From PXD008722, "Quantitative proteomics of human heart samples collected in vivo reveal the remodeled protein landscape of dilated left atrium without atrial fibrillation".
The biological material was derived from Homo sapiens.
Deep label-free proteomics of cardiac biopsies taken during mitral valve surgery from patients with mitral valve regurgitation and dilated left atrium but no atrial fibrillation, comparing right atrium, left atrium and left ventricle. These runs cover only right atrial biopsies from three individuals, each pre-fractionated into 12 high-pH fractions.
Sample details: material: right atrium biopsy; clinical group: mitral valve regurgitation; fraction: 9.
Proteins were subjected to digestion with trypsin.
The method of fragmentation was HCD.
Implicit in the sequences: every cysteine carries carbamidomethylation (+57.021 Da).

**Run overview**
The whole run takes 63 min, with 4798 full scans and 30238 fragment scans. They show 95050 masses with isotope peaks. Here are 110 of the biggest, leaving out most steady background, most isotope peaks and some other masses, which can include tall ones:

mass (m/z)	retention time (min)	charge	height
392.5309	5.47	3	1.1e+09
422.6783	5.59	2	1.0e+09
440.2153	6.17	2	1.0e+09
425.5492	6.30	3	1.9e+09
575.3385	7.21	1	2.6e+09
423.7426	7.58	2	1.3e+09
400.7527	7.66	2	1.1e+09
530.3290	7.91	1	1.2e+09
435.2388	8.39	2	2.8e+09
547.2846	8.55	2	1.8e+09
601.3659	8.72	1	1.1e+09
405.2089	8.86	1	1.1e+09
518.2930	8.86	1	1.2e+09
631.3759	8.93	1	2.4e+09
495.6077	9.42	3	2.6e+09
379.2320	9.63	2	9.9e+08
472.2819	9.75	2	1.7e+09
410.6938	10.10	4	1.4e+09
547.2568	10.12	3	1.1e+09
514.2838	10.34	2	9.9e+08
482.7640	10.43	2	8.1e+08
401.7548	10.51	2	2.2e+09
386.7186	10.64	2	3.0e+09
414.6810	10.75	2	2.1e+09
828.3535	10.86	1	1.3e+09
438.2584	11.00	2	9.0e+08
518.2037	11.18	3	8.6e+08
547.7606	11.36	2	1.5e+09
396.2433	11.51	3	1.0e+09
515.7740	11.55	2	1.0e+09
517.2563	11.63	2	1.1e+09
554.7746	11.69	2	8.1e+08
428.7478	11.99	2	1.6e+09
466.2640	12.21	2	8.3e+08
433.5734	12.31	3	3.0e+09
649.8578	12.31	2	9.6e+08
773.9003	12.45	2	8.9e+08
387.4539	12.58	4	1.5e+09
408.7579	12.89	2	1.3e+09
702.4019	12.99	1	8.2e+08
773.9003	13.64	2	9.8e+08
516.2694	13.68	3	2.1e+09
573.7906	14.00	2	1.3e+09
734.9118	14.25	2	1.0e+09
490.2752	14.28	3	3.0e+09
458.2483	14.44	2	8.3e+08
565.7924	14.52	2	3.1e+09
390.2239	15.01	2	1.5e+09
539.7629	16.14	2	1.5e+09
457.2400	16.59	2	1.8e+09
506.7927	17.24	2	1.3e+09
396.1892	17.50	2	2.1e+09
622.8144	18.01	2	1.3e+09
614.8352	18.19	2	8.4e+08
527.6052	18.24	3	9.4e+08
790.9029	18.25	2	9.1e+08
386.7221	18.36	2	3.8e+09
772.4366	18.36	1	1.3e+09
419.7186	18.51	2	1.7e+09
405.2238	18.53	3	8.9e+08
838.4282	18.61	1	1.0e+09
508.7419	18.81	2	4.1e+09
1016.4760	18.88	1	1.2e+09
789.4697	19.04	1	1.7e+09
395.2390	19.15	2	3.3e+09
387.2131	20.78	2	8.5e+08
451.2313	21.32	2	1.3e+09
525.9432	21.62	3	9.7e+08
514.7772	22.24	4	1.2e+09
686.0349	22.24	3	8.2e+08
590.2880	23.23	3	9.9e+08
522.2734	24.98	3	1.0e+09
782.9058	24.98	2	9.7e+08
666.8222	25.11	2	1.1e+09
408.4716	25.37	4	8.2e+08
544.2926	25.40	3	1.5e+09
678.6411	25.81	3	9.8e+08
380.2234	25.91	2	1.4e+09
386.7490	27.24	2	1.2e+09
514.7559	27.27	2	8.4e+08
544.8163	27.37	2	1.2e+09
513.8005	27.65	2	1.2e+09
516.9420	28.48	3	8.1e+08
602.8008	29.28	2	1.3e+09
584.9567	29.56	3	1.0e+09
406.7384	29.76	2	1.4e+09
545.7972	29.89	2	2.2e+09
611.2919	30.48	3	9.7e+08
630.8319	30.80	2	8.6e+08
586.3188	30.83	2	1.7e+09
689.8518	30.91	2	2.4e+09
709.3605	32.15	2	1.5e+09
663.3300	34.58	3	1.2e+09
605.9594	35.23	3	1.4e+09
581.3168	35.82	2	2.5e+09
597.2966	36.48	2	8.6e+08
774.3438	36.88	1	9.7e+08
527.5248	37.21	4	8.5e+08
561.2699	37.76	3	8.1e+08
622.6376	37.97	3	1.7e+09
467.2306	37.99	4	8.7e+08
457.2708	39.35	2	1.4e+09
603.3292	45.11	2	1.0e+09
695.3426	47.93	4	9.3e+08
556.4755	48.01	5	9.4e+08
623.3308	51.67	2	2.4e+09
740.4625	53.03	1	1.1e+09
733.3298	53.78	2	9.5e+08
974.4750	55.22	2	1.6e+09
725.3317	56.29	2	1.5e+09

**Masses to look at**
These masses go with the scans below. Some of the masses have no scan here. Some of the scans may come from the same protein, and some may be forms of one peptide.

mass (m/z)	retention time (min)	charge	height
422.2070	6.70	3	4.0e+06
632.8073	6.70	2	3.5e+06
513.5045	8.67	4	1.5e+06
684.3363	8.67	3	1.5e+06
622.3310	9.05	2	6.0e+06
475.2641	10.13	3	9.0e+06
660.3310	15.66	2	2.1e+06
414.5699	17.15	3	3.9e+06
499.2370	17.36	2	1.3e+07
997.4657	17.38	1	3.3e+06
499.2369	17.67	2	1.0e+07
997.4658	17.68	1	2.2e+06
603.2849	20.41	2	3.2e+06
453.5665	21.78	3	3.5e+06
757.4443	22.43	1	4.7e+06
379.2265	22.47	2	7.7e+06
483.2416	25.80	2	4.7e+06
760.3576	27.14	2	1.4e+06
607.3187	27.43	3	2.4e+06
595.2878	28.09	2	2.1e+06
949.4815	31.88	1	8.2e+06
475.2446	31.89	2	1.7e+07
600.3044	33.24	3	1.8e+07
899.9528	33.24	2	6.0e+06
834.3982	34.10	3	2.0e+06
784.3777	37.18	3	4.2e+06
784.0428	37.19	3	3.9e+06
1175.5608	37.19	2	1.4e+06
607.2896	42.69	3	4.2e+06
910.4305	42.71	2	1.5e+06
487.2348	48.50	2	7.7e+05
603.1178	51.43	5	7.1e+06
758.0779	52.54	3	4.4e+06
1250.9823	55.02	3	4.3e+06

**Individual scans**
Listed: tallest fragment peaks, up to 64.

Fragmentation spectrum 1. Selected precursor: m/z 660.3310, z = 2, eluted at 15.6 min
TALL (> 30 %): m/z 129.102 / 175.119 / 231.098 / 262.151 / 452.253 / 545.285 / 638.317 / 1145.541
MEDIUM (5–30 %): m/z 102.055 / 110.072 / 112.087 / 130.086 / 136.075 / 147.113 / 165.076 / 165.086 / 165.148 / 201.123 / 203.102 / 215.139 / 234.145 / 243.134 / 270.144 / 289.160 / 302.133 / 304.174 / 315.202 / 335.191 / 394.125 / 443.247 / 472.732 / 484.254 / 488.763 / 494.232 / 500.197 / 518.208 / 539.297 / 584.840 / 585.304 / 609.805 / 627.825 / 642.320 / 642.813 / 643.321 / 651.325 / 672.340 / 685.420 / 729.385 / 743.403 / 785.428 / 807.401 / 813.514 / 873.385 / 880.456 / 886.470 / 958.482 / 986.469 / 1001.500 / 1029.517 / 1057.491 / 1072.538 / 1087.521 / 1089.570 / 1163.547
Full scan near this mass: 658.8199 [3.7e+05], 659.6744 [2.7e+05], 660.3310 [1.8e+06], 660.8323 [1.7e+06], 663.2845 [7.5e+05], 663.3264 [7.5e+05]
Fragment matches: 175.119 -> y1 +R, 452.253 -> y8^2+, 1089.570 -> y10 +AD, 545.285 -> y10^2+, 609.805 -> y11^2+ +E, 231.098 -> b2 +TE, 302.133 -> b3 +A, 518.208 -> b5 +DT, 1145.541 -> b11, 585.304 -> y5-17, 672.340 -> y6-17, 785.428 -> y7-17, 886.470 -> y8-17, 443.247 -> y8-18^2+, 1001.500 -> y9-17, 1072.538 -> y10-17, 500.197 -> b5-18, 203.102 -> a2, 651.325 -> prec-18^2+, 201.123 -> int(IS), 215.139 -> int(TI), 102.055 -> imm(E), 112.087 -> imm(R-17)
Possible sequences:
- TEADTISGRVDR (99%)

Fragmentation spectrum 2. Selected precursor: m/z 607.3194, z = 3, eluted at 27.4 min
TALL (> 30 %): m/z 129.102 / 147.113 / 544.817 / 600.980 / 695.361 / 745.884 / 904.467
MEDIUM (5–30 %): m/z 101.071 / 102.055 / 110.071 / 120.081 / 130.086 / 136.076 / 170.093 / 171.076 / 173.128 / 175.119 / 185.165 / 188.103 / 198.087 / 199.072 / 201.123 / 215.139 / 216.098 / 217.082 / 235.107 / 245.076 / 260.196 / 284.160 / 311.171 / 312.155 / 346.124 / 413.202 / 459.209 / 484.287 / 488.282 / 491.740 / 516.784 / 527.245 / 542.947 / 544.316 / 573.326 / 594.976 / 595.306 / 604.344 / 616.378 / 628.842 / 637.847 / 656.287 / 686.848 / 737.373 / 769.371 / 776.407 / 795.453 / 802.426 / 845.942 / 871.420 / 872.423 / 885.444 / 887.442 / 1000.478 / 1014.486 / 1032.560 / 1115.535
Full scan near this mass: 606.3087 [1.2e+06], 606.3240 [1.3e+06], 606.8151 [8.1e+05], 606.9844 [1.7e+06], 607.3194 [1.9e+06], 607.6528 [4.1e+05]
Fragment matches: 147.113 -> y1 +K, 260.196 -> y2 +L, 488.282 -> y4 +NN, 616.378 -> y5 +K, 776.407 -> y6 +C, 904.467 -> y7 +Q, 1032.560 -> y8 +K, 516.784 -> y8^2+, 573.326 -> y9^2+ +L, 637.847 -> y10^2+ +E, 695.361 -> y11^2+ +D, 745.884 -> y12^2+ +T, 802.426 -> y13^2+ +I, 845.942 -> y14^2+ +S, 216.098 -> b2 +QS, 129.102 -> y1-18, 130.086 -> y1-17, 887.442 -> y7-17, 628.842 -> y10-18^2+, 686.848 -> y11-17^2+, 737.373 -> y12-17^2+, 198.087 -> b2-18, 199.072 -> b2-17, 311.171 -> b3-18, 312.155 -> b3-17, 413.202 -> b4-17, 527.245 -> b5-18, 656.287 -> b6-18, 769.371 -> b7-18, 101.071 -> a1, 188.103 -> a2, 600.980 -> prec-18^3+, 173.128 -> int(SI-28), 201.123 -> int(SI), 215.139 -> int(IT), 217.082 -> int(TD), 245.076 -> int(DE), 346.124 -> int(TDE), 459.209 -> int(ITDE), 102.055 -> imm(E)
Possible sequences:
- QSITDELKQCKNNLK via the M+1 peak (99%)

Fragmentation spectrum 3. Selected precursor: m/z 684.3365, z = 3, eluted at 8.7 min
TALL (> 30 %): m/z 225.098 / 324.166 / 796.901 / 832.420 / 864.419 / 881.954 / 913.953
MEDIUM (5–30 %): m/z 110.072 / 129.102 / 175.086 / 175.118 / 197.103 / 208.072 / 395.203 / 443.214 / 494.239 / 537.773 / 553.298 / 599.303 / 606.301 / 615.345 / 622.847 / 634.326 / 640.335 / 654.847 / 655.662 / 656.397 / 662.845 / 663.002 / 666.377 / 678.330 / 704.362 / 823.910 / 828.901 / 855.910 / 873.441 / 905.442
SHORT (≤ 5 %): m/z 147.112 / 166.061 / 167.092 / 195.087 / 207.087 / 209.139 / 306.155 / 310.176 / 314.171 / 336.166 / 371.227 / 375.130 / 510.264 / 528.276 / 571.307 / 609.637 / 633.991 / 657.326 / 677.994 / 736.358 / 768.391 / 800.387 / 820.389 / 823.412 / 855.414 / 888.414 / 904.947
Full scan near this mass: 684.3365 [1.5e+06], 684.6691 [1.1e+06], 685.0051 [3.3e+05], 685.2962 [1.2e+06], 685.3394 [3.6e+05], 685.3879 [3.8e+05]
Fragment matches: 175.118 -> y1 +R, 537.773 -> y11^2+, 606.301 -> y12^2+ +H, 662.845 -> y13^2+ +L, 736.358 -> y14^2+ +M[+15.9949], 800.387 -> y15^2+ +Q, 828.901 -> y16^2+ +G, 864.419 -> y17^2+ +A, 913.953 -> y18^2+ +V, 609.637 -> y18^3+, 225.098 -> b2 +SH, 324.166 -> b3 +V, 395.203 -> b4 +A, 704.362 -> y14-64^2+, 768.391 -> y15-64^2+, 796.901 -> y16-64^2+, 820.389 -> y16-17^2+, 832.420 -> y17-64^2+, 855.414 -> y17-18^2+, 855.910 -> y17-17^2+, 881.954 -> y18-64^2+, 904.947 -> y18-18^2+, 905.442 -> y18-17^2+, 207.087 -> b2-18, 306.155 -> b3-18, 197.103 -> a2, 663.002 -> prec-64^3+, 678.330 -> prec-18^3+, 167.092 -> int(HG-28), 195.087 -> int(HG), 110.072 -> imm(H)
Possible sequences:
- SHVAGQM[+15.9949]LHGGGSRLNSGNR (90%)

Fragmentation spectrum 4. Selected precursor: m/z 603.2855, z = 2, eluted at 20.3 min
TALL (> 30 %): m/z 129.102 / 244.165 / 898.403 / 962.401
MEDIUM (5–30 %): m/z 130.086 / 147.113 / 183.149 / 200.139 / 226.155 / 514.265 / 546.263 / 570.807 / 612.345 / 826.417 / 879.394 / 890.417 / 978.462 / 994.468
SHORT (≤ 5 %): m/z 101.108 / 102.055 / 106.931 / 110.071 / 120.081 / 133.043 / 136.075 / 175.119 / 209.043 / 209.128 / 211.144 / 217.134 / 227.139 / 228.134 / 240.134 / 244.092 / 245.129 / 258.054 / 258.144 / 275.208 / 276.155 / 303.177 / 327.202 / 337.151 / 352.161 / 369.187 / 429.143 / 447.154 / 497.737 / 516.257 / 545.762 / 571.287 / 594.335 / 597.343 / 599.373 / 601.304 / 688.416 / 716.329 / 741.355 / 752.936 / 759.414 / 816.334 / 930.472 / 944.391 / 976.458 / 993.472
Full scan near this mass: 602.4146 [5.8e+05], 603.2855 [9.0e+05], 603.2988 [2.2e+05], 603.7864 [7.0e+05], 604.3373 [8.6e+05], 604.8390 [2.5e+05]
Fragment matches: 147.113 -> y1 +K, 244.165 -> y2 +P, 612.345 -> y5 +PRD, 759.414 -> y6 +F, 993.472 -> y8 +SM[+15.9949], 447.154 -> b4, 962.401 -> b8, 129.102 -> y1-18, 130.086 -> y1-17, 226.155 -> y2-18, 227.139 -> y2-17, 594.335 -> y5-18, 976.458 -> y8-17, 429.143 -> b4-18, 898.403 -> b8-64, 944.391 -> b8-18, 571.287 -> prec-64^2+, 217.134 -> int(FP-28), 245.129 -> int(FP), 369.187 -> int(PRD), 516.257 -> int(FPRD), 101.108 -> imm(K), 120.081 -> imm(F)
Possible sequences:
- [-17.0265]-QTSM[+15.9949]FPRDPK (99%)
Probably mixed in: NLVYDQSPNR, 2+, precursor 603.30. Ions: 175.119 -> y1, 228.134 -> b2, 327.202 -> b3, 601.304 -> y5, 716.329 -> y6, 879.394 -> y7, 978.462 -> y8

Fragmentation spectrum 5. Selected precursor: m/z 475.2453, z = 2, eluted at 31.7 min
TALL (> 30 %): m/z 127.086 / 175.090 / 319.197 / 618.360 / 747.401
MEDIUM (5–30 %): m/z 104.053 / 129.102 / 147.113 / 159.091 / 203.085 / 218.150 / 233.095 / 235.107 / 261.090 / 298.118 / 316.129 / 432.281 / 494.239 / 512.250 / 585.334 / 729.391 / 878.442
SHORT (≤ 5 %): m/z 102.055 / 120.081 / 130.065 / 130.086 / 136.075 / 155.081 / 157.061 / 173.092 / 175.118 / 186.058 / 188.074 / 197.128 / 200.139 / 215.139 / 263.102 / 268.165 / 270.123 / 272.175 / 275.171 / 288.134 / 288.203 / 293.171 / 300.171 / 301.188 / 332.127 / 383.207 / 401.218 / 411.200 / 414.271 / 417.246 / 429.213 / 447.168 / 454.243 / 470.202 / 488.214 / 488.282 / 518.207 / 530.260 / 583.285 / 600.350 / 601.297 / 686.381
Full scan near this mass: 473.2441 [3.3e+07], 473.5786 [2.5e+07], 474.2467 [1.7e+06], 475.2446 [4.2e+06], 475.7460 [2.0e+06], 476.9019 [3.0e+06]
Fragment matches: 147.113 -> y1 +K, 218.150 -> y2 +A, 319.197 -> y3 +T, 432.281 -> y4 +I, 618.360 -> y5 +W, 747.401 -> y6 +E, 878.442 -> y7 +M, 203.085 -> b2 +AM, 332.127 -> b3 +E, 518.207 -> b4 +W, 129.102 -> y1-18, 130.086 -> y1-17, 200.139 -> y2-18, 301.188 -> y3-18, 414.271 -> y4-18, 600.350 -> y5-18, 729.391 -> y6-18, 175.090 -> a2, 155.081 -> int(TA-18), 173.092 -> int(TA), 197.128 -> int(IT-18), 215.139 -> int(IT), 233.095 -> int(ME-28), 261.090 -> int(ME), 272.175 -> int(WI-28), 288.134 -> int(EW-28), 298.118 -> int(EW-18), 300.171 -> int(WI), 316.129 -> int(EW), 383.207 -> int(WIT-18), 401.218 -> int(WIT), 411.200 -> int(EWI-18), 429.213 -> int(EWI), 447.168 -> int(MEW), 530.260 -> int(EWIT), 102.055 -> imm(E), 104.053 -> imm(M), 159.091 -> imm(W)
Possible sequences:
- AMEWITAK (99%)

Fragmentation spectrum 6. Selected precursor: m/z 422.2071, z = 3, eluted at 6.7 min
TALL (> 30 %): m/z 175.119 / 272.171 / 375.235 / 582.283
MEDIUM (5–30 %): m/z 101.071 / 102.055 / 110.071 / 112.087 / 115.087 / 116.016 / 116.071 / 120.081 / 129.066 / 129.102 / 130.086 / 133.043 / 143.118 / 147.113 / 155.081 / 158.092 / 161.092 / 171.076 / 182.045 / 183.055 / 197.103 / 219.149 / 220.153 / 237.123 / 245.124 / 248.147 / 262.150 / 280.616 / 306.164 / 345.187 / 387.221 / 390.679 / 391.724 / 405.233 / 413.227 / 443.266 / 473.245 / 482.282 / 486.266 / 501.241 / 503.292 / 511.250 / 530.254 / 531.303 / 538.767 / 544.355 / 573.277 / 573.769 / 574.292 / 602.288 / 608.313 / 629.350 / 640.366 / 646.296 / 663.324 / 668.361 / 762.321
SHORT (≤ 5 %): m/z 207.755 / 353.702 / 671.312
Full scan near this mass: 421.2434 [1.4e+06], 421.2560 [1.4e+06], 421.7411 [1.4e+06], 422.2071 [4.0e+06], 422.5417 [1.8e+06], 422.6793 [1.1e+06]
Fragment matches: 175.119 -> y1 +R, 262.150 -> y2 +S, 375.235 -> y3 +L, 503.292 -> y4 +Q, 663.324 -> y5 +C, 538.767 -> y8^2+ +RQE, 582.283 -> y9^2+ +S, 345.187 -> b3 +TSR, 473.245 -> b4 +Q, 602.288 -> b5 +E, 762.321 -> b6 +C, 158.092 -> y1-17, 245.124 -> y2-17, 486.266 -> y4-17, 646.296 -> y5-17, 530.254 -> y8-17^2+, 573.277 -> y9-18^2+, 573.769 -> y9-17^2+, 171.076 -> b2-18, 161.092 -> a2, 574.292 -> a5, 501.241 -> int(SRQE), 101.071 -> imm(Q), 102.055 -> imm(E), 112.087 -> imm(R-17), 133.043 -> imm(C(cam))
Possible sequences:
- TSRQECQLSR (99%)

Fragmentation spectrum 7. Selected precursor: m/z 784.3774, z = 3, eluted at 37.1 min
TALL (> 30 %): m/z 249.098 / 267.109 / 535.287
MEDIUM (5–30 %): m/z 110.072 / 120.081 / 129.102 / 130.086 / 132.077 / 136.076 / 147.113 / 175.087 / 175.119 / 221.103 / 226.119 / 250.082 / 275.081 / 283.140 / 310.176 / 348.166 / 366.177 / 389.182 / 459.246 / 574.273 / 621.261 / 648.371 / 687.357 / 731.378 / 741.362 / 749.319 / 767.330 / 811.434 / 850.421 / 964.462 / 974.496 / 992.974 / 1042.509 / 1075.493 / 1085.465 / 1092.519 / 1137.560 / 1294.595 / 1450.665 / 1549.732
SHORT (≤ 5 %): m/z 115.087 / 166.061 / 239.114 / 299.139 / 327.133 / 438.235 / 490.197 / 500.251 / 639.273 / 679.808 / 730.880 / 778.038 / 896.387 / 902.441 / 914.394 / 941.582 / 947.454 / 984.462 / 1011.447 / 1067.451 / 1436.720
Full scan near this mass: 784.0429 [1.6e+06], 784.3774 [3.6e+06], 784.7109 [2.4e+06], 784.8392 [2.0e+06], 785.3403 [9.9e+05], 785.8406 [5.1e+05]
Fragment matches: 147.113 -> y1 +K, 310.176 -> y2 +Y, 438.235 -> y3 +Q, 535.287 -> y4 +P, 648.371 -> y5 +I, 811.434 -> y6 +Y, 974.496 -> y7 +Y, 1137.560 -> y8 +Y, 1436.720 -> y11 +GNK, 964.462 -> y15^2+, 992.974 -> y16^2+ +G, 1042.509 -> y17^2+ +V, 267.109 -> b2 +EH, 366.177 -> b3 +V, 639.273 -> b6 +GTD, 767.330 -> b7 +Q, 914.394 -> b8 +F, 1085.465 -> b10 +GN, 129.102 -> y1-18, 130.086 -> y1-17, 984.462 -> y16-17^2+, 249.098 -> b2-18, 348.166 -> b3-18, 621.261 -> b6-18, 749.319 -> b7-18, 896.387 -> b8-18, 1067.451 -> b10-18, 679.808 -> b12-18^2+, 239.114 -> a2, 778.038 -> prec-18^3+, 226.119 -> int(PQ), 299.139 -> int(YY-28), 327.133 -> int(YY), 389.182 -> int(PQY), 490.197 -> int(YYY), 110.072 -> imm(H), 120.081 -> imm(F), 136.076 -> imm(Y)
Possible sequences:
- EHVGTDQFGNKYYYIPQYK via the M+1 peak (99%)

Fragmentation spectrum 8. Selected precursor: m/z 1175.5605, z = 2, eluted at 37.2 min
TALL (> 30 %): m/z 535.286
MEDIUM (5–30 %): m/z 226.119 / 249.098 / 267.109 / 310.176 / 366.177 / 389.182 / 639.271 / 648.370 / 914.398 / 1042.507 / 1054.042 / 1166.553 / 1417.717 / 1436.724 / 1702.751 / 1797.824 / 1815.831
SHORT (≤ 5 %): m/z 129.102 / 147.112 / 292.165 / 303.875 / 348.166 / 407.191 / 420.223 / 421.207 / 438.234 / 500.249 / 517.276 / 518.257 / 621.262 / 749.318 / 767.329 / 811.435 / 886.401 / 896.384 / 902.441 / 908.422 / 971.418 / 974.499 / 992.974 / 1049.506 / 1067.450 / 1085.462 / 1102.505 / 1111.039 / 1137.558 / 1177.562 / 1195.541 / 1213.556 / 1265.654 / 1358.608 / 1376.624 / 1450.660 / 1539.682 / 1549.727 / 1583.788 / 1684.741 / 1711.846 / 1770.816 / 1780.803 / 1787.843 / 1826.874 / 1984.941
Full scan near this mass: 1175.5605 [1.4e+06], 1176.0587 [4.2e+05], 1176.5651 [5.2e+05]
Fragment matches: 147.112 -> y1 +K, 310.176 -> y2 +Y, 438.234 -> y3 +Q, 535.286 -> y4 +P, 648.370 -> y5 +I, 811.435 -> y6 +Y, 974.499 -> y7 +Y, 1137.558 -> y8 +Y, 1265.654 -> y9 +K, 1436.724 -> y11 +GN, 1583.788 -> y12 +F, 1711.846 -> y13 +Q, 1826.874 -> y14 +D, 1984.941 -> y16 +GT, 992.974 -> y16^2+, 1042.507 -> y17^2+ +V, 1111.039 -> y18^2+ +H, 267.109 -> b2 +EH, 366.177 -> b3 +V, 639.271 -> b6 +GTD, 767.329 -> b7 +Q, 914.398 -> b8 +F, 971.418 -> b9 +G, 1085.462 -> b10 +N, 1213.556 -> b11 +K, 1376.624 -> b12 +Y, 1539.682 -> b13 +Y, 1702.751 -> b14 +Y, 1815.831 -> b15 +I, 908.422 -> b15^2+, 1102.505 -> b18^2+ +PQY, 129.102 -> y1-18, 292.165 -> y2-18, 420.223 -> y3-18, 421.207 -> y3-17, 517.276 -> y4-18, 518.257 -> y4-17, 249.098 -> b2-18, 348.166 -> b3-18, 621.262 -> b6-18, 749.318 -> b7-18, 896.384 -> b8-18, 1067.450 -> b10-18, 1195.541 -> b11-18, 1358.608 -> b12-18, 1684.741 -> b14-18, 1797.824 -> b15-18, 886.401 -> a8, 1787.843 -> a15, 1166.553 -> prec-18^2+, 226.119 -> int(PQ), 389.182 -> int(PQY)
Possible sequences:
- EHVGTDQFGNKYYYIPQYK (99%)

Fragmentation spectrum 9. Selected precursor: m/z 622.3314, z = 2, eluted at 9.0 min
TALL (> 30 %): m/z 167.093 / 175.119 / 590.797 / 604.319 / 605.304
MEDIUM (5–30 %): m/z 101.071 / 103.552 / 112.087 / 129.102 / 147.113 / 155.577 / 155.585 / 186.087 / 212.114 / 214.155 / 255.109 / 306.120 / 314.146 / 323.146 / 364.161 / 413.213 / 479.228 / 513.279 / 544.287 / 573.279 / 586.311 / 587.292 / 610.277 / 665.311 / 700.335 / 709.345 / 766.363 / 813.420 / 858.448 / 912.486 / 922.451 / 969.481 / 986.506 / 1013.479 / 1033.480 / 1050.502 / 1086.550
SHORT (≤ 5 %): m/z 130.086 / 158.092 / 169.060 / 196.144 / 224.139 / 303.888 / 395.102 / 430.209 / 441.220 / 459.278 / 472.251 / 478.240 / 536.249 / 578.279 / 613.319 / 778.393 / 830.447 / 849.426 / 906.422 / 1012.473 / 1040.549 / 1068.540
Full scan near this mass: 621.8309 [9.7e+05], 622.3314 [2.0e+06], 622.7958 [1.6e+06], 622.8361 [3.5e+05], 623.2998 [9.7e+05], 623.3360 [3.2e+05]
Fragment matches: 175.119 -> y1 +R, 459.278 -> y3 +QR, 830.447 -> y6 +IEE, 186.087 -> b2 +GQ, 314.146 -> b3 +Q, 413.213 -> b4 +V, 1068.540 -> b9, 700.335 -> y5-17, 813.420 -> y6-17, 912.486 -> y7-17, 1040.549 -> y8-17, 169.060 -> b2-17, 158.092 -> a2, 613.319 -> prec-17^2+, 101.071 -> imm(Q), 112.087 -> imm(R-17)
Possible sequences:
- GQQVIEEQRR via the M+1 peak (99%)

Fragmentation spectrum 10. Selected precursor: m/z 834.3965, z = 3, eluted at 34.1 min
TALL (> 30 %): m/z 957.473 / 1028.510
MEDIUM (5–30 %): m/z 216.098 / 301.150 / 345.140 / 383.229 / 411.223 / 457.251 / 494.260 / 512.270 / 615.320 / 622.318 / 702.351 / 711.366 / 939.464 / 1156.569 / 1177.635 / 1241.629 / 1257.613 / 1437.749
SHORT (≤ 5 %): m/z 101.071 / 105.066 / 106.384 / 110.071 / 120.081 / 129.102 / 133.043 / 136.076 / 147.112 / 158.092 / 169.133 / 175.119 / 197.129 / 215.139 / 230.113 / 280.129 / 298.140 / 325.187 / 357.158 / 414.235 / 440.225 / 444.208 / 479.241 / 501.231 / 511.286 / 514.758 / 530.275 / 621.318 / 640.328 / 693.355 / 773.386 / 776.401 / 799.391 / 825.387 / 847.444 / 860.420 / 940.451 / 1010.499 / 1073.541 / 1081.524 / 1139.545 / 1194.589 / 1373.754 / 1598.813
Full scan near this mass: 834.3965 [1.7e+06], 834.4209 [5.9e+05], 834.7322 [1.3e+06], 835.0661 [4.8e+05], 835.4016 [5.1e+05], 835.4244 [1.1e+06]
Fragment matches: 147.112 -> y1 +K, 530.275 -> y4 +HM[+15.9949]V, 1073.541 -> y10, 1241.629 -> y12 +PA, 621.318 -> y12^2+, 1437.749 -> y14 +PV, 799.391 -> y15^2+ +C, 216.098 -> b2 +SQ, 345.140 -> b3 +E, 444.208 -> b4 +V, 129.102 -> y1-18, 1177.635 -> y12-64, 1373.754 -> y14-64, 101.071 -> imm(Q), 110.071 -> imm(H), 133.043 -> imm(C(cam))
Possible sequences:
- SQEVVETMCPVPAAATSNVHM[+15.9949]VK (90%)

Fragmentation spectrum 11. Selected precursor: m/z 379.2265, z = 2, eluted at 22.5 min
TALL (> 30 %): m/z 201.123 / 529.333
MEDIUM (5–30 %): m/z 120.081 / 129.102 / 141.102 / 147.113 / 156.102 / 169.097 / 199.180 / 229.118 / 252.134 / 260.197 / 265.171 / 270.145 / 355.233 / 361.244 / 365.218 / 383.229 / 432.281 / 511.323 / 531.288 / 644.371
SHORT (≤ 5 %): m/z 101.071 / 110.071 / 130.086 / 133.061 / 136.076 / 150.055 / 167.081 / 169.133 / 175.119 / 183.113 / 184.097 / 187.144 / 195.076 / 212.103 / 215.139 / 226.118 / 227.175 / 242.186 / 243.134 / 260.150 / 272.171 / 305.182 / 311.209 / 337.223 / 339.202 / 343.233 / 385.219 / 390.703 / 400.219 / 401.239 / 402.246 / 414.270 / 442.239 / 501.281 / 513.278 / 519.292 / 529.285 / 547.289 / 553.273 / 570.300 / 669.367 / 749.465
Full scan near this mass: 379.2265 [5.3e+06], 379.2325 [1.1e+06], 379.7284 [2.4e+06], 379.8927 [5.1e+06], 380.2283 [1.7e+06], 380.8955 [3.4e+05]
Fragment matches: 147.113 -> y1 +K, 260.197 -> y2 +L, 361.244 -> y3 +T, 432.281 -> y4 +A, 529.333 -> y5 +P, 265.171 -> y5^2+, 229.118 -> b2 +DI, 129.102 -> y1-18, 130.086 -> y1-17, 242.186 -> y2-18, 343.233 -> y3-18, 414.270 -> y4-18, 511.323 -> y5-18, 201.123 -> a2, 141.102 -> int(PA-28), 169.097 -> int(PA), 187.144 -> int(TL-28), 215.139 -> int(TL), 252.134 -> int(PAT-18), 270.145 -> int(PAT), 383.229 -> int(IPAT)
Possible sequences:
- DIPATLK (95%)

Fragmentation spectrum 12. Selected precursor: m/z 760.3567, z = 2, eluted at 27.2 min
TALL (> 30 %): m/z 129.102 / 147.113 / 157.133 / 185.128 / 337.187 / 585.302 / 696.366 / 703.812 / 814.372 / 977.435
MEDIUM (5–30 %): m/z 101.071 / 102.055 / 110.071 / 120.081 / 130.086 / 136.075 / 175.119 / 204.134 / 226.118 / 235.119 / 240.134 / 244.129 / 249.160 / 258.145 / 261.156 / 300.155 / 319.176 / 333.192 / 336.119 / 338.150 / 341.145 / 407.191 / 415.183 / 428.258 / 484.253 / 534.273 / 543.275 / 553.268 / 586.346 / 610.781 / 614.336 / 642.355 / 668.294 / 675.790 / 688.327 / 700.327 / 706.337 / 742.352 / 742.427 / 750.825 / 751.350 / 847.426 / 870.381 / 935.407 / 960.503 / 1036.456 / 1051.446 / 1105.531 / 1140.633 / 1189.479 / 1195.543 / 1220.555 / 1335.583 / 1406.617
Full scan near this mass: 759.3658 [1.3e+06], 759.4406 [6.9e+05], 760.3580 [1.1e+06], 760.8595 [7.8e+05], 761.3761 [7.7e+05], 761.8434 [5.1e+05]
Fragment matches: 147.113 -> y1 +K, 337.187 -> y2 +W[+3.9949], 484.253 -> y3 +F, 585.302 -> y4 +T, 700.327 -> y5 +D, 814.372 -> y6 +N, 977.435 -> y7 +Y, 1105.531 -> y8 +K, 553.268 -> y8^2+, 1220.555 -> y9 +D, 610.781 -> y9^2+, 1335.583 -> y10 +D, 668.294 -> y10^2+, 1406.617 -> y11 +A, 703.812 -> y11^2+, 185.128 -> b2 +IA, 300.155 -> b3 +D, 415.183 -> b4 +D, 543.275 -> b5 +K, 706.337 -> b6 +Y, 935.407 -> b8 +ND, 1036.456 -> b9 +T, 129.102 -> y1-18, 130.086 -> y1-17, 319.176 -> y2-18, 688.327 -> b6-18, 157.133 -> a2, 751.350 -> prec-18^2+, 244.129 -> int(DK), 338.150 -> int(FW[+3.9949]), 407.191 -> int(DKY), 120.081 -> imm(F), 136.075 -> imm(Y)
Possible sequences:
- IADDKYNDTFW[+3.9949]K (90%)

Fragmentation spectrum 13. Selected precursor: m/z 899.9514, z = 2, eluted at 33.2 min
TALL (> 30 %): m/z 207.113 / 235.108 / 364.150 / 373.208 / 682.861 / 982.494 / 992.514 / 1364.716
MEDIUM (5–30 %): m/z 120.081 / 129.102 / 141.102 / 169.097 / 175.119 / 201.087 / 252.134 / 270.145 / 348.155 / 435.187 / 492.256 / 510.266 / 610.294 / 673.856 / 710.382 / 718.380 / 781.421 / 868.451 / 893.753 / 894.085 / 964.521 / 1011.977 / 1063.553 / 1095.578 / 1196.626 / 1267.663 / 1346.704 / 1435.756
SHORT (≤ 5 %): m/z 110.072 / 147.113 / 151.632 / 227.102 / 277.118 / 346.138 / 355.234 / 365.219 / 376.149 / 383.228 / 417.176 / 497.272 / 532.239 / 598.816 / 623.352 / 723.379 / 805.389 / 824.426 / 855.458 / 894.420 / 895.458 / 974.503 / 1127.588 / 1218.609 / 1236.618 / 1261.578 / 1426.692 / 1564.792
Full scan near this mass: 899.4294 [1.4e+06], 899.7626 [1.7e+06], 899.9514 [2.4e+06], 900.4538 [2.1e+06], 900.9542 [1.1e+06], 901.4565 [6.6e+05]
Fragment matches: 147.113 -> y1 +K, 373.208 -> y3 +PE, 510.266 -> y4 +H, 623.352 -> y5 +L, 710.382 -> y6 +S, 781.421 -> y7 +A, 868.451 -> y8 +S, 982.494 -> y9 +N, 1095.578 -> y10 +I, 1196.626 -> y11 +T, 598.816 -> y11^2+, 1267.663 -> y12 +A, 1364.716 -> y13 +P, 682.861 -> y13^2+, 1435.756 -> y14 +A, 718.380 -> y14^2+, 1564.792 -> y15 +E, 235.108 -> b2 +SF, 364.150 -> b3 +E, 435.187 -> b4 +A, 532.239 -> b5 +P, 1426.692 -> b14, 129.102 -> y1-18, 492.256 -> y4-18, 1346.704 -> y13-18, 673.856 -> y13-18^2+, 346.138 -> b3-18, 417.176 -> b4-18, 207.113 -> a2, 141.102 -> int(AP-28), 169.097 -> int(AP), 201.087 -> int(EA), 227.102 -> int(PE), 252.134 -> int(PAT-18), 270.145 -> int(PAT), 277.118 -> int(FE), 348.155 -> int(FEA), 383.228 -> int(PATI), 497.272 -> int(PATIN), 110.072 -> imm(H), 120.081 -> imm(F)
Possible sequences:
- SFEAPATINSASLHPEK (99%)

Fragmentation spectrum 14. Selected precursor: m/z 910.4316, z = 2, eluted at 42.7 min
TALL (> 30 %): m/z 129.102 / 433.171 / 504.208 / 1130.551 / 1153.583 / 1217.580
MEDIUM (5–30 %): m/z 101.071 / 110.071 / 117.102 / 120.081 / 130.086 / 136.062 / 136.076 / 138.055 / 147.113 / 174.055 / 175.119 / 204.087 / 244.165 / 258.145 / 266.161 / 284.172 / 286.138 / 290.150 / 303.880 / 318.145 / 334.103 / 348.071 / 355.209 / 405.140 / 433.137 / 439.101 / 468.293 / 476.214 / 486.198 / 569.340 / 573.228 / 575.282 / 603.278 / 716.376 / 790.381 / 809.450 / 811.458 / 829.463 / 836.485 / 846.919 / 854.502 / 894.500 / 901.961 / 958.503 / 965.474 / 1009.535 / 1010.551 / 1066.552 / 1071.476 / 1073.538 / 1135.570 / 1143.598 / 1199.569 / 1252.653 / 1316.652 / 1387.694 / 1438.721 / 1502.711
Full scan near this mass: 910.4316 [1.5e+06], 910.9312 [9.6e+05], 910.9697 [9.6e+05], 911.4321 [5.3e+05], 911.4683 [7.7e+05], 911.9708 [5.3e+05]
Fragment matches: 147.113 -> y1 +K, 284.172 -> y2 +H, 355.209 -> y3 +A, 468.293 -> y4 +L, 569.340 -> y5 +T, 716.376 -> y6 +M[+15.9949], 829.463 -> y7 +L, 958.503 -> y8 +E, 1073.538 -> y9 +D, 1130.551 -> y10 +G, 1217.580 -> y11 +S, 1316.652 -> y12 +V, 1387.694 -> y13 +A, 1502.711 -> y14 +D, 318.145 -> b2 +VW[+31.9898], 433.171 -> b3 +D, 504.208 -> b4 +A, 603.278 -> b5 +V, 129.102 -> y1-18, 130.086 -> y1-17, 266.161 -> y2-18, 894.500 -> y8-64, 1009.535 -> y9-64, 1066.552 -> y10-64, 1153.583 -> y11-64, 1199.569 -> y11-18, 1252.653 -> y12-64, 1438.721 -> y14-64, 486.198 -> b4-18, 290.150 -> a2, 476.214 -> a4, 575.282 -> a5, 258.145 -> int(AVS), 286.138 -> int(DAV), 334.103 -> int(W[+31.9898]D), 405.140 -> int(W[+31.9898]DA), 110.071 -> imm(H)
Possible sequences:
- VW[+31.9898]DAVSGDELM[+15.9949]TLAHK (90%)

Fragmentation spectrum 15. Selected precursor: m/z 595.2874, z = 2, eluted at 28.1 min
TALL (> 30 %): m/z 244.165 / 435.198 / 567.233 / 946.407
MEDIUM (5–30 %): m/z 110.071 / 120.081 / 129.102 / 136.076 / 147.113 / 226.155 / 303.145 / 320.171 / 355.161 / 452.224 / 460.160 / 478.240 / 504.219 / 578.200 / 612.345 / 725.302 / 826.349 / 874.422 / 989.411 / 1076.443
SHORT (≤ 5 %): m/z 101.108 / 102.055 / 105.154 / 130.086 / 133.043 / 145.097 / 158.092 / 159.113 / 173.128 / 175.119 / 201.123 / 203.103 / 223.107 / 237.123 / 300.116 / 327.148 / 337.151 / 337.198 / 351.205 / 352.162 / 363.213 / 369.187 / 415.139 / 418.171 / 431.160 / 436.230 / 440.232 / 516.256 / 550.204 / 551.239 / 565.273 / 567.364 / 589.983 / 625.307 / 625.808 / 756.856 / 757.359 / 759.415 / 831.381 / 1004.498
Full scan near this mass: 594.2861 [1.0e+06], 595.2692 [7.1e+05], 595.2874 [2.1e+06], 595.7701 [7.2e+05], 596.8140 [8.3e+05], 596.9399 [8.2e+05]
Against scan 4, this peptide measures about 16.00 Da lighter. Recurring here: that scan's y1, y2, y5 and y6. Shifted by that mass: scan 4's b4 to 431.160, b8 to 946.407.
Fragment matches: 147.113 -> y1 +K, 244.165 -> y2 +P, 612.345 -> y5 +PRD, 759.415 -> y6 +F, 300.116 -> b3 +[-17.0265]-QTS, 431.160 -> b4 +M, 831.381 -> b7 +FPR, 946.407 -> b8 +D, 129.102 -> y1-18, 130.086 -> y1-17, 226.155 -> y2-18, 369.187 -> int(PRD), 516.256 -> int(FPRD), 101.108 -> imm(K), 120.081 -> imm(F)
Possible sequences:
- [-17.0265]-QTSMFPRDPK (99%)

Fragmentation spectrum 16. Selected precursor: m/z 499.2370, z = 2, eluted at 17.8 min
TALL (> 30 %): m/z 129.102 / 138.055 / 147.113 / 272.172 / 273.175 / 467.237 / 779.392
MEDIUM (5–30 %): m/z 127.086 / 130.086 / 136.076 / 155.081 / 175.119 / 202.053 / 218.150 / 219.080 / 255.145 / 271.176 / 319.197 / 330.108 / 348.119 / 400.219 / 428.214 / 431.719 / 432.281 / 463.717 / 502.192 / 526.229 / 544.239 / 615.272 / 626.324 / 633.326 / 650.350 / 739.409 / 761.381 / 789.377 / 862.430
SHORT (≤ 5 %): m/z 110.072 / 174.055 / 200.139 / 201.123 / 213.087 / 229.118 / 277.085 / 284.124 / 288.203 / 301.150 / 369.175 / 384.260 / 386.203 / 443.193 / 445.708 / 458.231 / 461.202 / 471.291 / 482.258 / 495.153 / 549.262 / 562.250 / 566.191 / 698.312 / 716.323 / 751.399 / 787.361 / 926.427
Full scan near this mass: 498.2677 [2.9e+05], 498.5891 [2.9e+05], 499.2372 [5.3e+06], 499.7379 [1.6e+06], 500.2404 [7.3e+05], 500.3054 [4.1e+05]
Compared with scan 5, this peptide measures about 47.98 Da heavier. Recurring here: scan 5's y1, y2, y3 and y4. Moved by the same mass: scan 5's b4 to 566.191, y7 to 926.427.
Fragment matches: 147.113 -> y1 +K, 218.150 -> y2 +A, 319.197 -> y3 +T, 432.281 -> y4 +I, 650.350 -> y5 +W[+31.9898], 779.392 -> y6 +E, 926.427 -> y7 +M[+15.9949], 463.717 -> y7^2+, 219.080 -> b2 +AM[+15.9949], 348.119 -> b3 +E, 566.191 -> b4 +W[+31.9898], 129.102 -> y1-18, 130.086 -> y1-17, 200.139 -> y2-18, 201.123 -> y2-17, 633.326 -> y5-17, 761.381 -> y6-18, 862.430 -> y7-64, 431.719 -> y7-64^2+, 155.081 -> b2-64, 284.124 -> b3-64, 330.108 -> b3-18, 502.192 -> b4-64, 716.323 -> b6-64, 787.361 -> b7-64, 467.237 -> prec-64^2+, 443.193 -> int(EW[+31.9898]I-18), 461.202 -> int(EW[+31.9898]I), 495.153 -> int(M[+15.9949]EW[+31.9898]), 562.250 -> int(EW[+31.9898]IT)
Possible sequences:
- AM[+15.9949]EW[+31.9898]ITAK (90%)

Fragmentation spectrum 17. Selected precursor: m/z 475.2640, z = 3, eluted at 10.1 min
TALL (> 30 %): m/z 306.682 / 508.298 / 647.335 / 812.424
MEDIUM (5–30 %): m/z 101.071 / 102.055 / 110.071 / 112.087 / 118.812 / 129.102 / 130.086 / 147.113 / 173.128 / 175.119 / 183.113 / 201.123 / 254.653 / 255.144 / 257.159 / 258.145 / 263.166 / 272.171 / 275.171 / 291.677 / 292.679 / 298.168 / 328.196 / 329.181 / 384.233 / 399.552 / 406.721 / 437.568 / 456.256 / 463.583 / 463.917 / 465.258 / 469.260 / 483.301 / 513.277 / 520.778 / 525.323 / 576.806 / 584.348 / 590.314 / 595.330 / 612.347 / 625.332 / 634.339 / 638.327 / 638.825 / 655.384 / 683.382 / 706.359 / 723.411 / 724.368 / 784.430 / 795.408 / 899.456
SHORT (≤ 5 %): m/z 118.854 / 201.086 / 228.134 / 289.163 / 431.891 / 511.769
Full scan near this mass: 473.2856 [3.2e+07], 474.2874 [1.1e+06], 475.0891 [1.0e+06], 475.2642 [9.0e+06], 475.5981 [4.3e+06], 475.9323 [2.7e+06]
Fragment matches: 175.119 -> y1 +R, 272.171 -> y2 +P, 525.323 -> y4 +PR, 263.166 -> y4^2+, 456.256 -> y8^2+, 520.778 -> y9^2+ +E, 399.552 -> y10^3+ +R, 437.568 -> y11^3+ +N, 228.134 -> b2 +LN, 384.233 -> b3 +R, 513.277 -> b4 +E, 612.347 -> b5 +V, 683.382 -> b6 +A, 812.424 -> b7 +E, 899.456 -> b8 +S, 576.806 -> b10^2+ +PR, 625.332 -> b11^2+ +P, 255.144 -> y2-17, 508.298 -> y4-17, 254.653 -> y4-17^2+, 724.368 -> y6-17, 511.769 -> y9-18^2+, 590.314 -> y10-17^2+, 647.335 -> y11-17^2+, 584.348 -> a5, 655.384 -> a6, 784.430 -> a7, 469.260 -> prec-18^3+, 201.086 -> int(AE), 102.055 -> imm(E), 112.087 -> imm(R-17)
Possible sequences:
- LNREVAESPRPR (99%)

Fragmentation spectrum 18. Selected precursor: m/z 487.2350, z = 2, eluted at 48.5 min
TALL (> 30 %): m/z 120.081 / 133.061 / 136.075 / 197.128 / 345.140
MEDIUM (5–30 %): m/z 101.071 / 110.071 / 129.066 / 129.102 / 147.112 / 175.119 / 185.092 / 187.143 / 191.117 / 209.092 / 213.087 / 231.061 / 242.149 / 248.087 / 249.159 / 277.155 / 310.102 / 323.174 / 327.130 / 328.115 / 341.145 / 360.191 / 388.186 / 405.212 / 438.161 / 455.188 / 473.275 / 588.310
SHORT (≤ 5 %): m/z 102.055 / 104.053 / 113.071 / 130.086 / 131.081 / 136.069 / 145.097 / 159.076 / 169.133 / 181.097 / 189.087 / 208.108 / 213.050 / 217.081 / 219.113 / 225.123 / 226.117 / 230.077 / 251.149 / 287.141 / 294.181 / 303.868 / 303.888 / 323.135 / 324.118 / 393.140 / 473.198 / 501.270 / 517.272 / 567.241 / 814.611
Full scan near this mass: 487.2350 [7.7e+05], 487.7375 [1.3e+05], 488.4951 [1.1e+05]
Fragment matches: 133.061 -> y1 +N, 248.087 -> y2 +D, 345.140 -> y3 +P, 473.198 -> y4 +Q, 225.123 -> b2 +[-17.0265]-QI, 388.186 -> b3 +Y, 501.270 -> b4 +I, 230.077 -> y2-18, 231.061 -> y2-17, 327.130 -> y3-18, 328.115 -> y3-17, 455.188 -> y4-18, 197.128 -> a2, 360.191 -> a3, 473.275 -> a4, 185.092 -> int(PD-28), 213.087 -> int(PD), 226.117 -> int(QP), 242.149 -> int(IQ), 249.159 -> int(IY-28), 277.155 -> int(IY), 341.145 -> int(QPD), 405.212 -> int(YIQ), 101.071 -> imm(Q), 136.075 -> imm(Y)
Possible sequences:
- [-17.0265]-QIYIQPDN (99%)

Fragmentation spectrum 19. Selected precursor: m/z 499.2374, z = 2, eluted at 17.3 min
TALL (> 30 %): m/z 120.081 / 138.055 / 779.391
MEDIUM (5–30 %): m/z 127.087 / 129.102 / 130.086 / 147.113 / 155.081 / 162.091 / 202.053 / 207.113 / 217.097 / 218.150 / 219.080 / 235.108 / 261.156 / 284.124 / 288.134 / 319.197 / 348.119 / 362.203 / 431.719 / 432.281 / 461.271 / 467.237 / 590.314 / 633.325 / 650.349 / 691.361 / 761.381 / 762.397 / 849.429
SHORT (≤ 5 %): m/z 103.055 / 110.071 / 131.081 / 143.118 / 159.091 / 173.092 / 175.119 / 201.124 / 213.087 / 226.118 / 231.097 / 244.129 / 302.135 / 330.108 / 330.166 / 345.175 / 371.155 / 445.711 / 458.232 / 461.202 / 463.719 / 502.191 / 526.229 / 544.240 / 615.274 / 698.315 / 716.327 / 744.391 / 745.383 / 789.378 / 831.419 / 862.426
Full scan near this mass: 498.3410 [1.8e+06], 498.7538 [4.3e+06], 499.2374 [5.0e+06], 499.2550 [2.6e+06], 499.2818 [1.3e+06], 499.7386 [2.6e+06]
The same precursor as scan 16. Shared peaks include scan 16's b3, y1, y2, y3, y4, y5, y6 and y7^2+.
Fragment matches: 147.113 -> y1 +K, 218.150 -> y2 +A, 319.197 -> y3 +T, 432.281 -> y4 +I, 650.349 -> y5 +W[+31.9898], 779.391 -> y6 +E, 463.719 -> y7^2+ +M[+15.9949], 219.080 -> b2 +AM[+15.9949], 348.119 -> b3 +E, 129.102 -> y1-18, 130.086 -> y1-17, 201.124 -> y2-17, 633.325 -> y5-17, 761.381 -> y6-18, 862.426 -> y7-64, 431.719 -> y7-64^2+, 155.081 -> b2-64, 284.124 -> b3-64, 330.108 -> b3-18, 502.191 -> b4-64, 615.274 -> b5-64, 716.327 -> b6-64, 467.237 -> prec-64^2+, 461.202 -> int(EW[+31.9898]I), 159.091 -> imm(W)
Possible sequences:
- AM[+15.9949]EW[+31.9898]ITAK (90%)

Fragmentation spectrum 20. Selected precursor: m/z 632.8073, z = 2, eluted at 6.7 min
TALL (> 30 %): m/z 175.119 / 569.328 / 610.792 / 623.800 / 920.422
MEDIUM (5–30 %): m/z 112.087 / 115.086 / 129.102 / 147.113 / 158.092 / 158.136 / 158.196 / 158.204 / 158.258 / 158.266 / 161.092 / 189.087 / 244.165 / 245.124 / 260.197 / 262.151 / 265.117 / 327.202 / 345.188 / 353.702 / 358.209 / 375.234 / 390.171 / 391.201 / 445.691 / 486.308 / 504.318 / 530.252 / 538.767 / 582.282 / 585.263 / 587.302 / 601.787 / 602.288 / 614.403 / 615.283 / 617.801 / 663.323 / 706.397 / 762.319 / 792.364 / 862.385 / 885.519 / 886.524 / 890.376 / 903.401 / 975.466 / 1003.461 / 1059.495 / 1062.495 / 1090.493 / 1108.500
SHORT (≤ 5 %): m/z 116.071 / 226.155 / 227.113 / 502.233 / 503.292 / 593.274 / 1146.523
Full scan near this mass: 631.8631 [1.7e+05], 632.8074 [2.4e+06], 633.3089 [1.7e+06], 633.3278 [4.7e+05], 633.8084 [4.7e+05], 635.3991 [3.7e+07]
Same neutral mass as scan 6, at another charge and at about the same time. The peaks in common include that scan's b6, y1, y2, y3, y4, y5, y8^2+ and y9^2+.
Fragment matches: 175.119 -> y1 +R, 262.151 -> y2 +S, 375.234 -> y3 +L, 503.292 -> y4 +Q, 663.323 -> y5 +C, 792.364 -> y6 +E, 920.422 -> y7 +Q, 538.767 -> y8^2+ +R, 582.282 -> y9^2+ +S, 189.087 -> b2 +TS, 345.188 -> b3 +R, 602.288 -> b5 +QE, 762.319 -> b6 +C, 890.376 -> b7 +Q, 445.691 -> b7^2+, 1003.461 -> b8 +L, 502.233 -> b8^2+, 1090.493 -> b9 +S, 158.092 -> y1-17, 245.124 -> y2-17, 358.209 -> y3-17, 903.401 -> y7-17, 1059.495 -> y8-17, 530.252 -> y8-17^2+, 1146.523 -> y9-17, 585.263 -> b5-17, 161.092 -> a2, 862.385 -> a7, 975.466 -> a8, 1062.495 -> a9, 623.800 -> prec-18^2+, 112.087 -> imm(R-17)
Possible sequences:
- TSRQECQLSR (99%)

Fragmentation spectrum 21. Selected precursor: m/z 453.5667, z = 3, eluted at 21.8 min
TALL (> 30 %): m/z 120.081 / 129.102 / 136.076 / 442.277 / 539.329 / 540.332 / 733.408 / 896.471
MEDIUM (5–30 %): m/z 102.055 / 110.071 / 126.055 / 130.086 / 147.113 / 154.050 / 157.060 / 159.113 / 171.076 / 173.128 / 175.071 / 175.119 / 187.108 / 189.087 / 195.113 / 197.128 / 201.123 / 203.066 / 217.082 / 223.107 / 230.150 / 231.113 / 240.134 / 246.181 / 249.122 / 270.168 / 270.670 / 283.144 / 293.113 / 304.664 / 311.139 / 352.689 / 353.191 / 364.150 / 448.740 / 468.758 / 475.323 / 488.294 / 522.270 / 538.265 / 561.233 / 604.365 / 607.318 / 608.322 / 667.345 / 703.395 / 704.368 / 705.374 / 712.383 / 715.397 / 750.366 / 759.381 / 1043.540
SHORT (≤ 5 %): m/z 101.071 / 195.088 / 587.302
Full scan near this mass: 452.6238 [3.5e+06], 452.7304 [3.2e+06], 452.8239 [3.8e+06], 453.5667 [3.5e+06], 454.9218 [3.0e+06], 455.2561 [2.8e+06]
Fragment matches: 147.113 -> y1 +K, 246.181 -> y2 +V, 475.323 -> y4 +TK, 604.365 -> y5 +E, 733.408 -> y6 +E, 896.471 -> y7 +Y, 448.740 -> y7^2+, 1043.540 -> y8 +F, 522.270 -> y8^2+, 187.108 -> b2 +VS, 129.102 -> y1-18, 130.086 -> y1-17, 715.397 -> y6-18, 159.113 -> a2, 364.150 -> int(SEF), 102.055 -> imm(E), 120.081 -> imm(F), 136.076 -> imm(Y)
Possible sequences:
- VSEFYEETKVK (99%)

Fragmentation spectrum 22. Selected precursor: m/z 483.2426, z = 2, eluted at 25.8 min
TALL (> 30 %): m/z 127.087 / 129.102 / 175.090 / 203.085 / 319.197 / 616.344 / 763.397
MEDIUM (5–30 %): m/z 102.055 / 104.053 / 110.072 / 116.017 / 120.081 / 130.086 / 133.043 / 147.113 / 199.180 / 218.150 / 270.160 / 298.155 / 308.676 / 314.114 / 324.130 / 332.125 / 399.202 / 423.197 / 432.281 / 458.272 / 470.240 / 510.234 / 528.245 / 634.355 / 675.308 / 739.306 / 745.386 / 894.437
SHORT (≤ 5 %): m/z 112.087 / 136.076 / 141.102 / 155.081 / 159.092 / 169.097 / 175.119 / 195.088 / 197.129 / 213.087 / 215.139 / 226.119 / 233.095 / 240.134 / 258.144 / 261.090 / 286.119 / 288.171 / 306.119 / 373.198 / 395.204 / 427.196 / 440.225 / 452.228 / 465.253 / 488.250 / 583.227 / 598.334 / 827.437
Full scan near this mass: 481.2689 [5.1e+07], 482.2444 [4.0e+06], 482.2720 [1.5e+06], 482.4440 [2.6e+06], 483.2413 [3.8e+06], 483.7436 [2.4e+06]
Against scan 5, the neutral mass is about 15.99 Da heavier. Recurring here: that scan's b2, b3, y1, y2, y3 and y4. Shifted by that mass: that scan's y5 to 634.355, y6 to 763.397, y7 to 894.437.
Fragment matches: 147.113 -> y1 +K, 218.150 -> y2 +A, 319.197 -> y3 +T, 432.281 -> y4 +I, 634.355 -> y5 +W[+15.9949], 763.397 -> y6 +E, 894.437 -> y7 +M, 203.085 -> b2 +AM, 332.125 -> b3 +E, 129.102 -> y1-18, 130.086 -> y1-17, 616.344 -> y5-18, 308.676 -> y5-18^2+, 745.386 -> y6-18, 373.198 -> y6-18^2+, 314.114 -> b3-18, 175.090 -> a2, 197.129 -> int(IT-18), 215.139 -> int(IT), 233.095 -> int(ME-28), 261.090 -> int(ME), 488.250 -> int(W[+15.9949]ITA), 102.055 -> imm(E), 104.053 -> imm(M), 159.092 -> imm(W)
Possible sequences:
- AMEW[+15.9949]ITAK (90%)

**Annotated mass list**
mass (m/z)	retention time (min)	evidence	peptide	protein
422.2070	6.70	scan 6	TSRQECQLSR	KANK2
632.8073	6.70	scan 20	TSRQECQLSR	KANK2
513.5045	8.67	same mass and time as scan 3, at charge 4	SHVAGQM[+15.9949]LHGGGSRLNSGNR	CRAT
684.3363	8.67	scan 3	SHVAGQM[+15.9949]LHGGGSRLNSGNR	CRAT
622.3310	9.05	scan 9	GQQVIEEQRR via the M+1 peak	PHLDB1
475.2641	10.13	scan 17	LNREVAESPRPR	PHLDB1
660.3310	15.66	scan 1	TEADTISGRVDR	OLFML3
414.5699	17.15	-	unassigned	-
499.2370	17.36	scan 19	AM[+15.9949]EW[+31.9898]ITAK	PFKP
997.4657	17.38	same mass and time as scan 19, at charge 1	AM[+15.9949]EW[+31.9898]ITAK	PFKP
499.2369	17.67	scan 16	AM[+15.9949]EW[+31.9898]ITAK	PFKP
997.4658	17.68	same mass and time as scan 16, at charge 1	AM[+15.9949]EW[+31.9898]ITAK	PFKP
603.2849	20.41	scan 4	[-17.0265]-QTSM[+15.9949]FPRDPK	DARS1
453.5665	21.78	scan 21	VSEFYEETKVK	ASMTL
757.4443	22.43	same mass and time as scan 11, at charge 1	DIPATLK	HNMT
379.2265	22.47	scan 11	DIPATLK	HNMT
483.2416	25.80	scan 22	AMEW[+15.9949]ITAK	PFKP
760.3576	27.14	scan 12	IADDKYNDTFW[+3.9949]K	HSP90B1
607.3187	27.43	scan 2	QSITDELKQCKNNLK via the M+1 peak	SLMAP
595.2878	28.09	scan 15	[-17.0265]-QTSMFPRDPK	DARS1
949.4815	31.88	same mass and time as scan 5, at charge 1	AMEWITAK	PFKP
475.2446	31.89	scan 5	AMEWITAK	PFKP
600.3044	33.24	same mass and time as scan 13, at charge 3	SFEAPATINSASLHPEK	STRAP
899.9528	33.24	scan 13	SFEAPATINSASLHPEK	STRAP
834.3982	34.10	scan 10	SQEVVETMCPVPAAATSNVHM[+15.9949]VK	KANK2
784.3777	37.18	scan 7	EHVGTDQFGNKYYYIPQYK via the M+1 peak	NDUFAF2
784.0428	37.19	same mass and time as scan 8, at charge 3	EHVGTDQFGNKYYYIPQYK	NDUFAF2
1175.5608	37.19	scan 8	EHVGTDQFGNKYYYIPQYK	NDUFAF2
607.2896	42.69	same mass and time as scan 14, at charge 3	VW[+31.9898]DAVSGDELM[+15.9949]TLAHK	STRAP
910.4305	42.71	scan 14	VW[+31.9898]DAVSGDELM[+15.9949]TLAHK	STRAP
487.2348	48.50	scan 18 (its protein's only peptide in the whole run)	[-17.0265]-QIYIQPDN	CAPZB (rests on one peptide)
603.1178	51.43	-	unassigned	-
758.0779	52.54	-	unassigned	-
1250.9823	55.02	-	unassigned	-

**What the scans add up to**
- Scans 6, 10 and 20: 2 peptides of KN motif and ankyrin repeat domain-containing protein 2 (KANK2, Q63ZY3). These scans cover residues 381-403 and 557-566 of its 851 residues.
- Scans 9 and 17: 2 peptides of Pleckstrin homology-like domain family B member 1 (PHLDB1, Q86UU1). These scans cover residues 482-493 and 1041-1050 of its 1377 residues.
- Scans 13 and 14: 2 peptides of Serine-threonine kinase receptor-associated protein (STRAP, Q9Y3F4). These scans cover residues 85-100 and 219-235 of its 350 residues.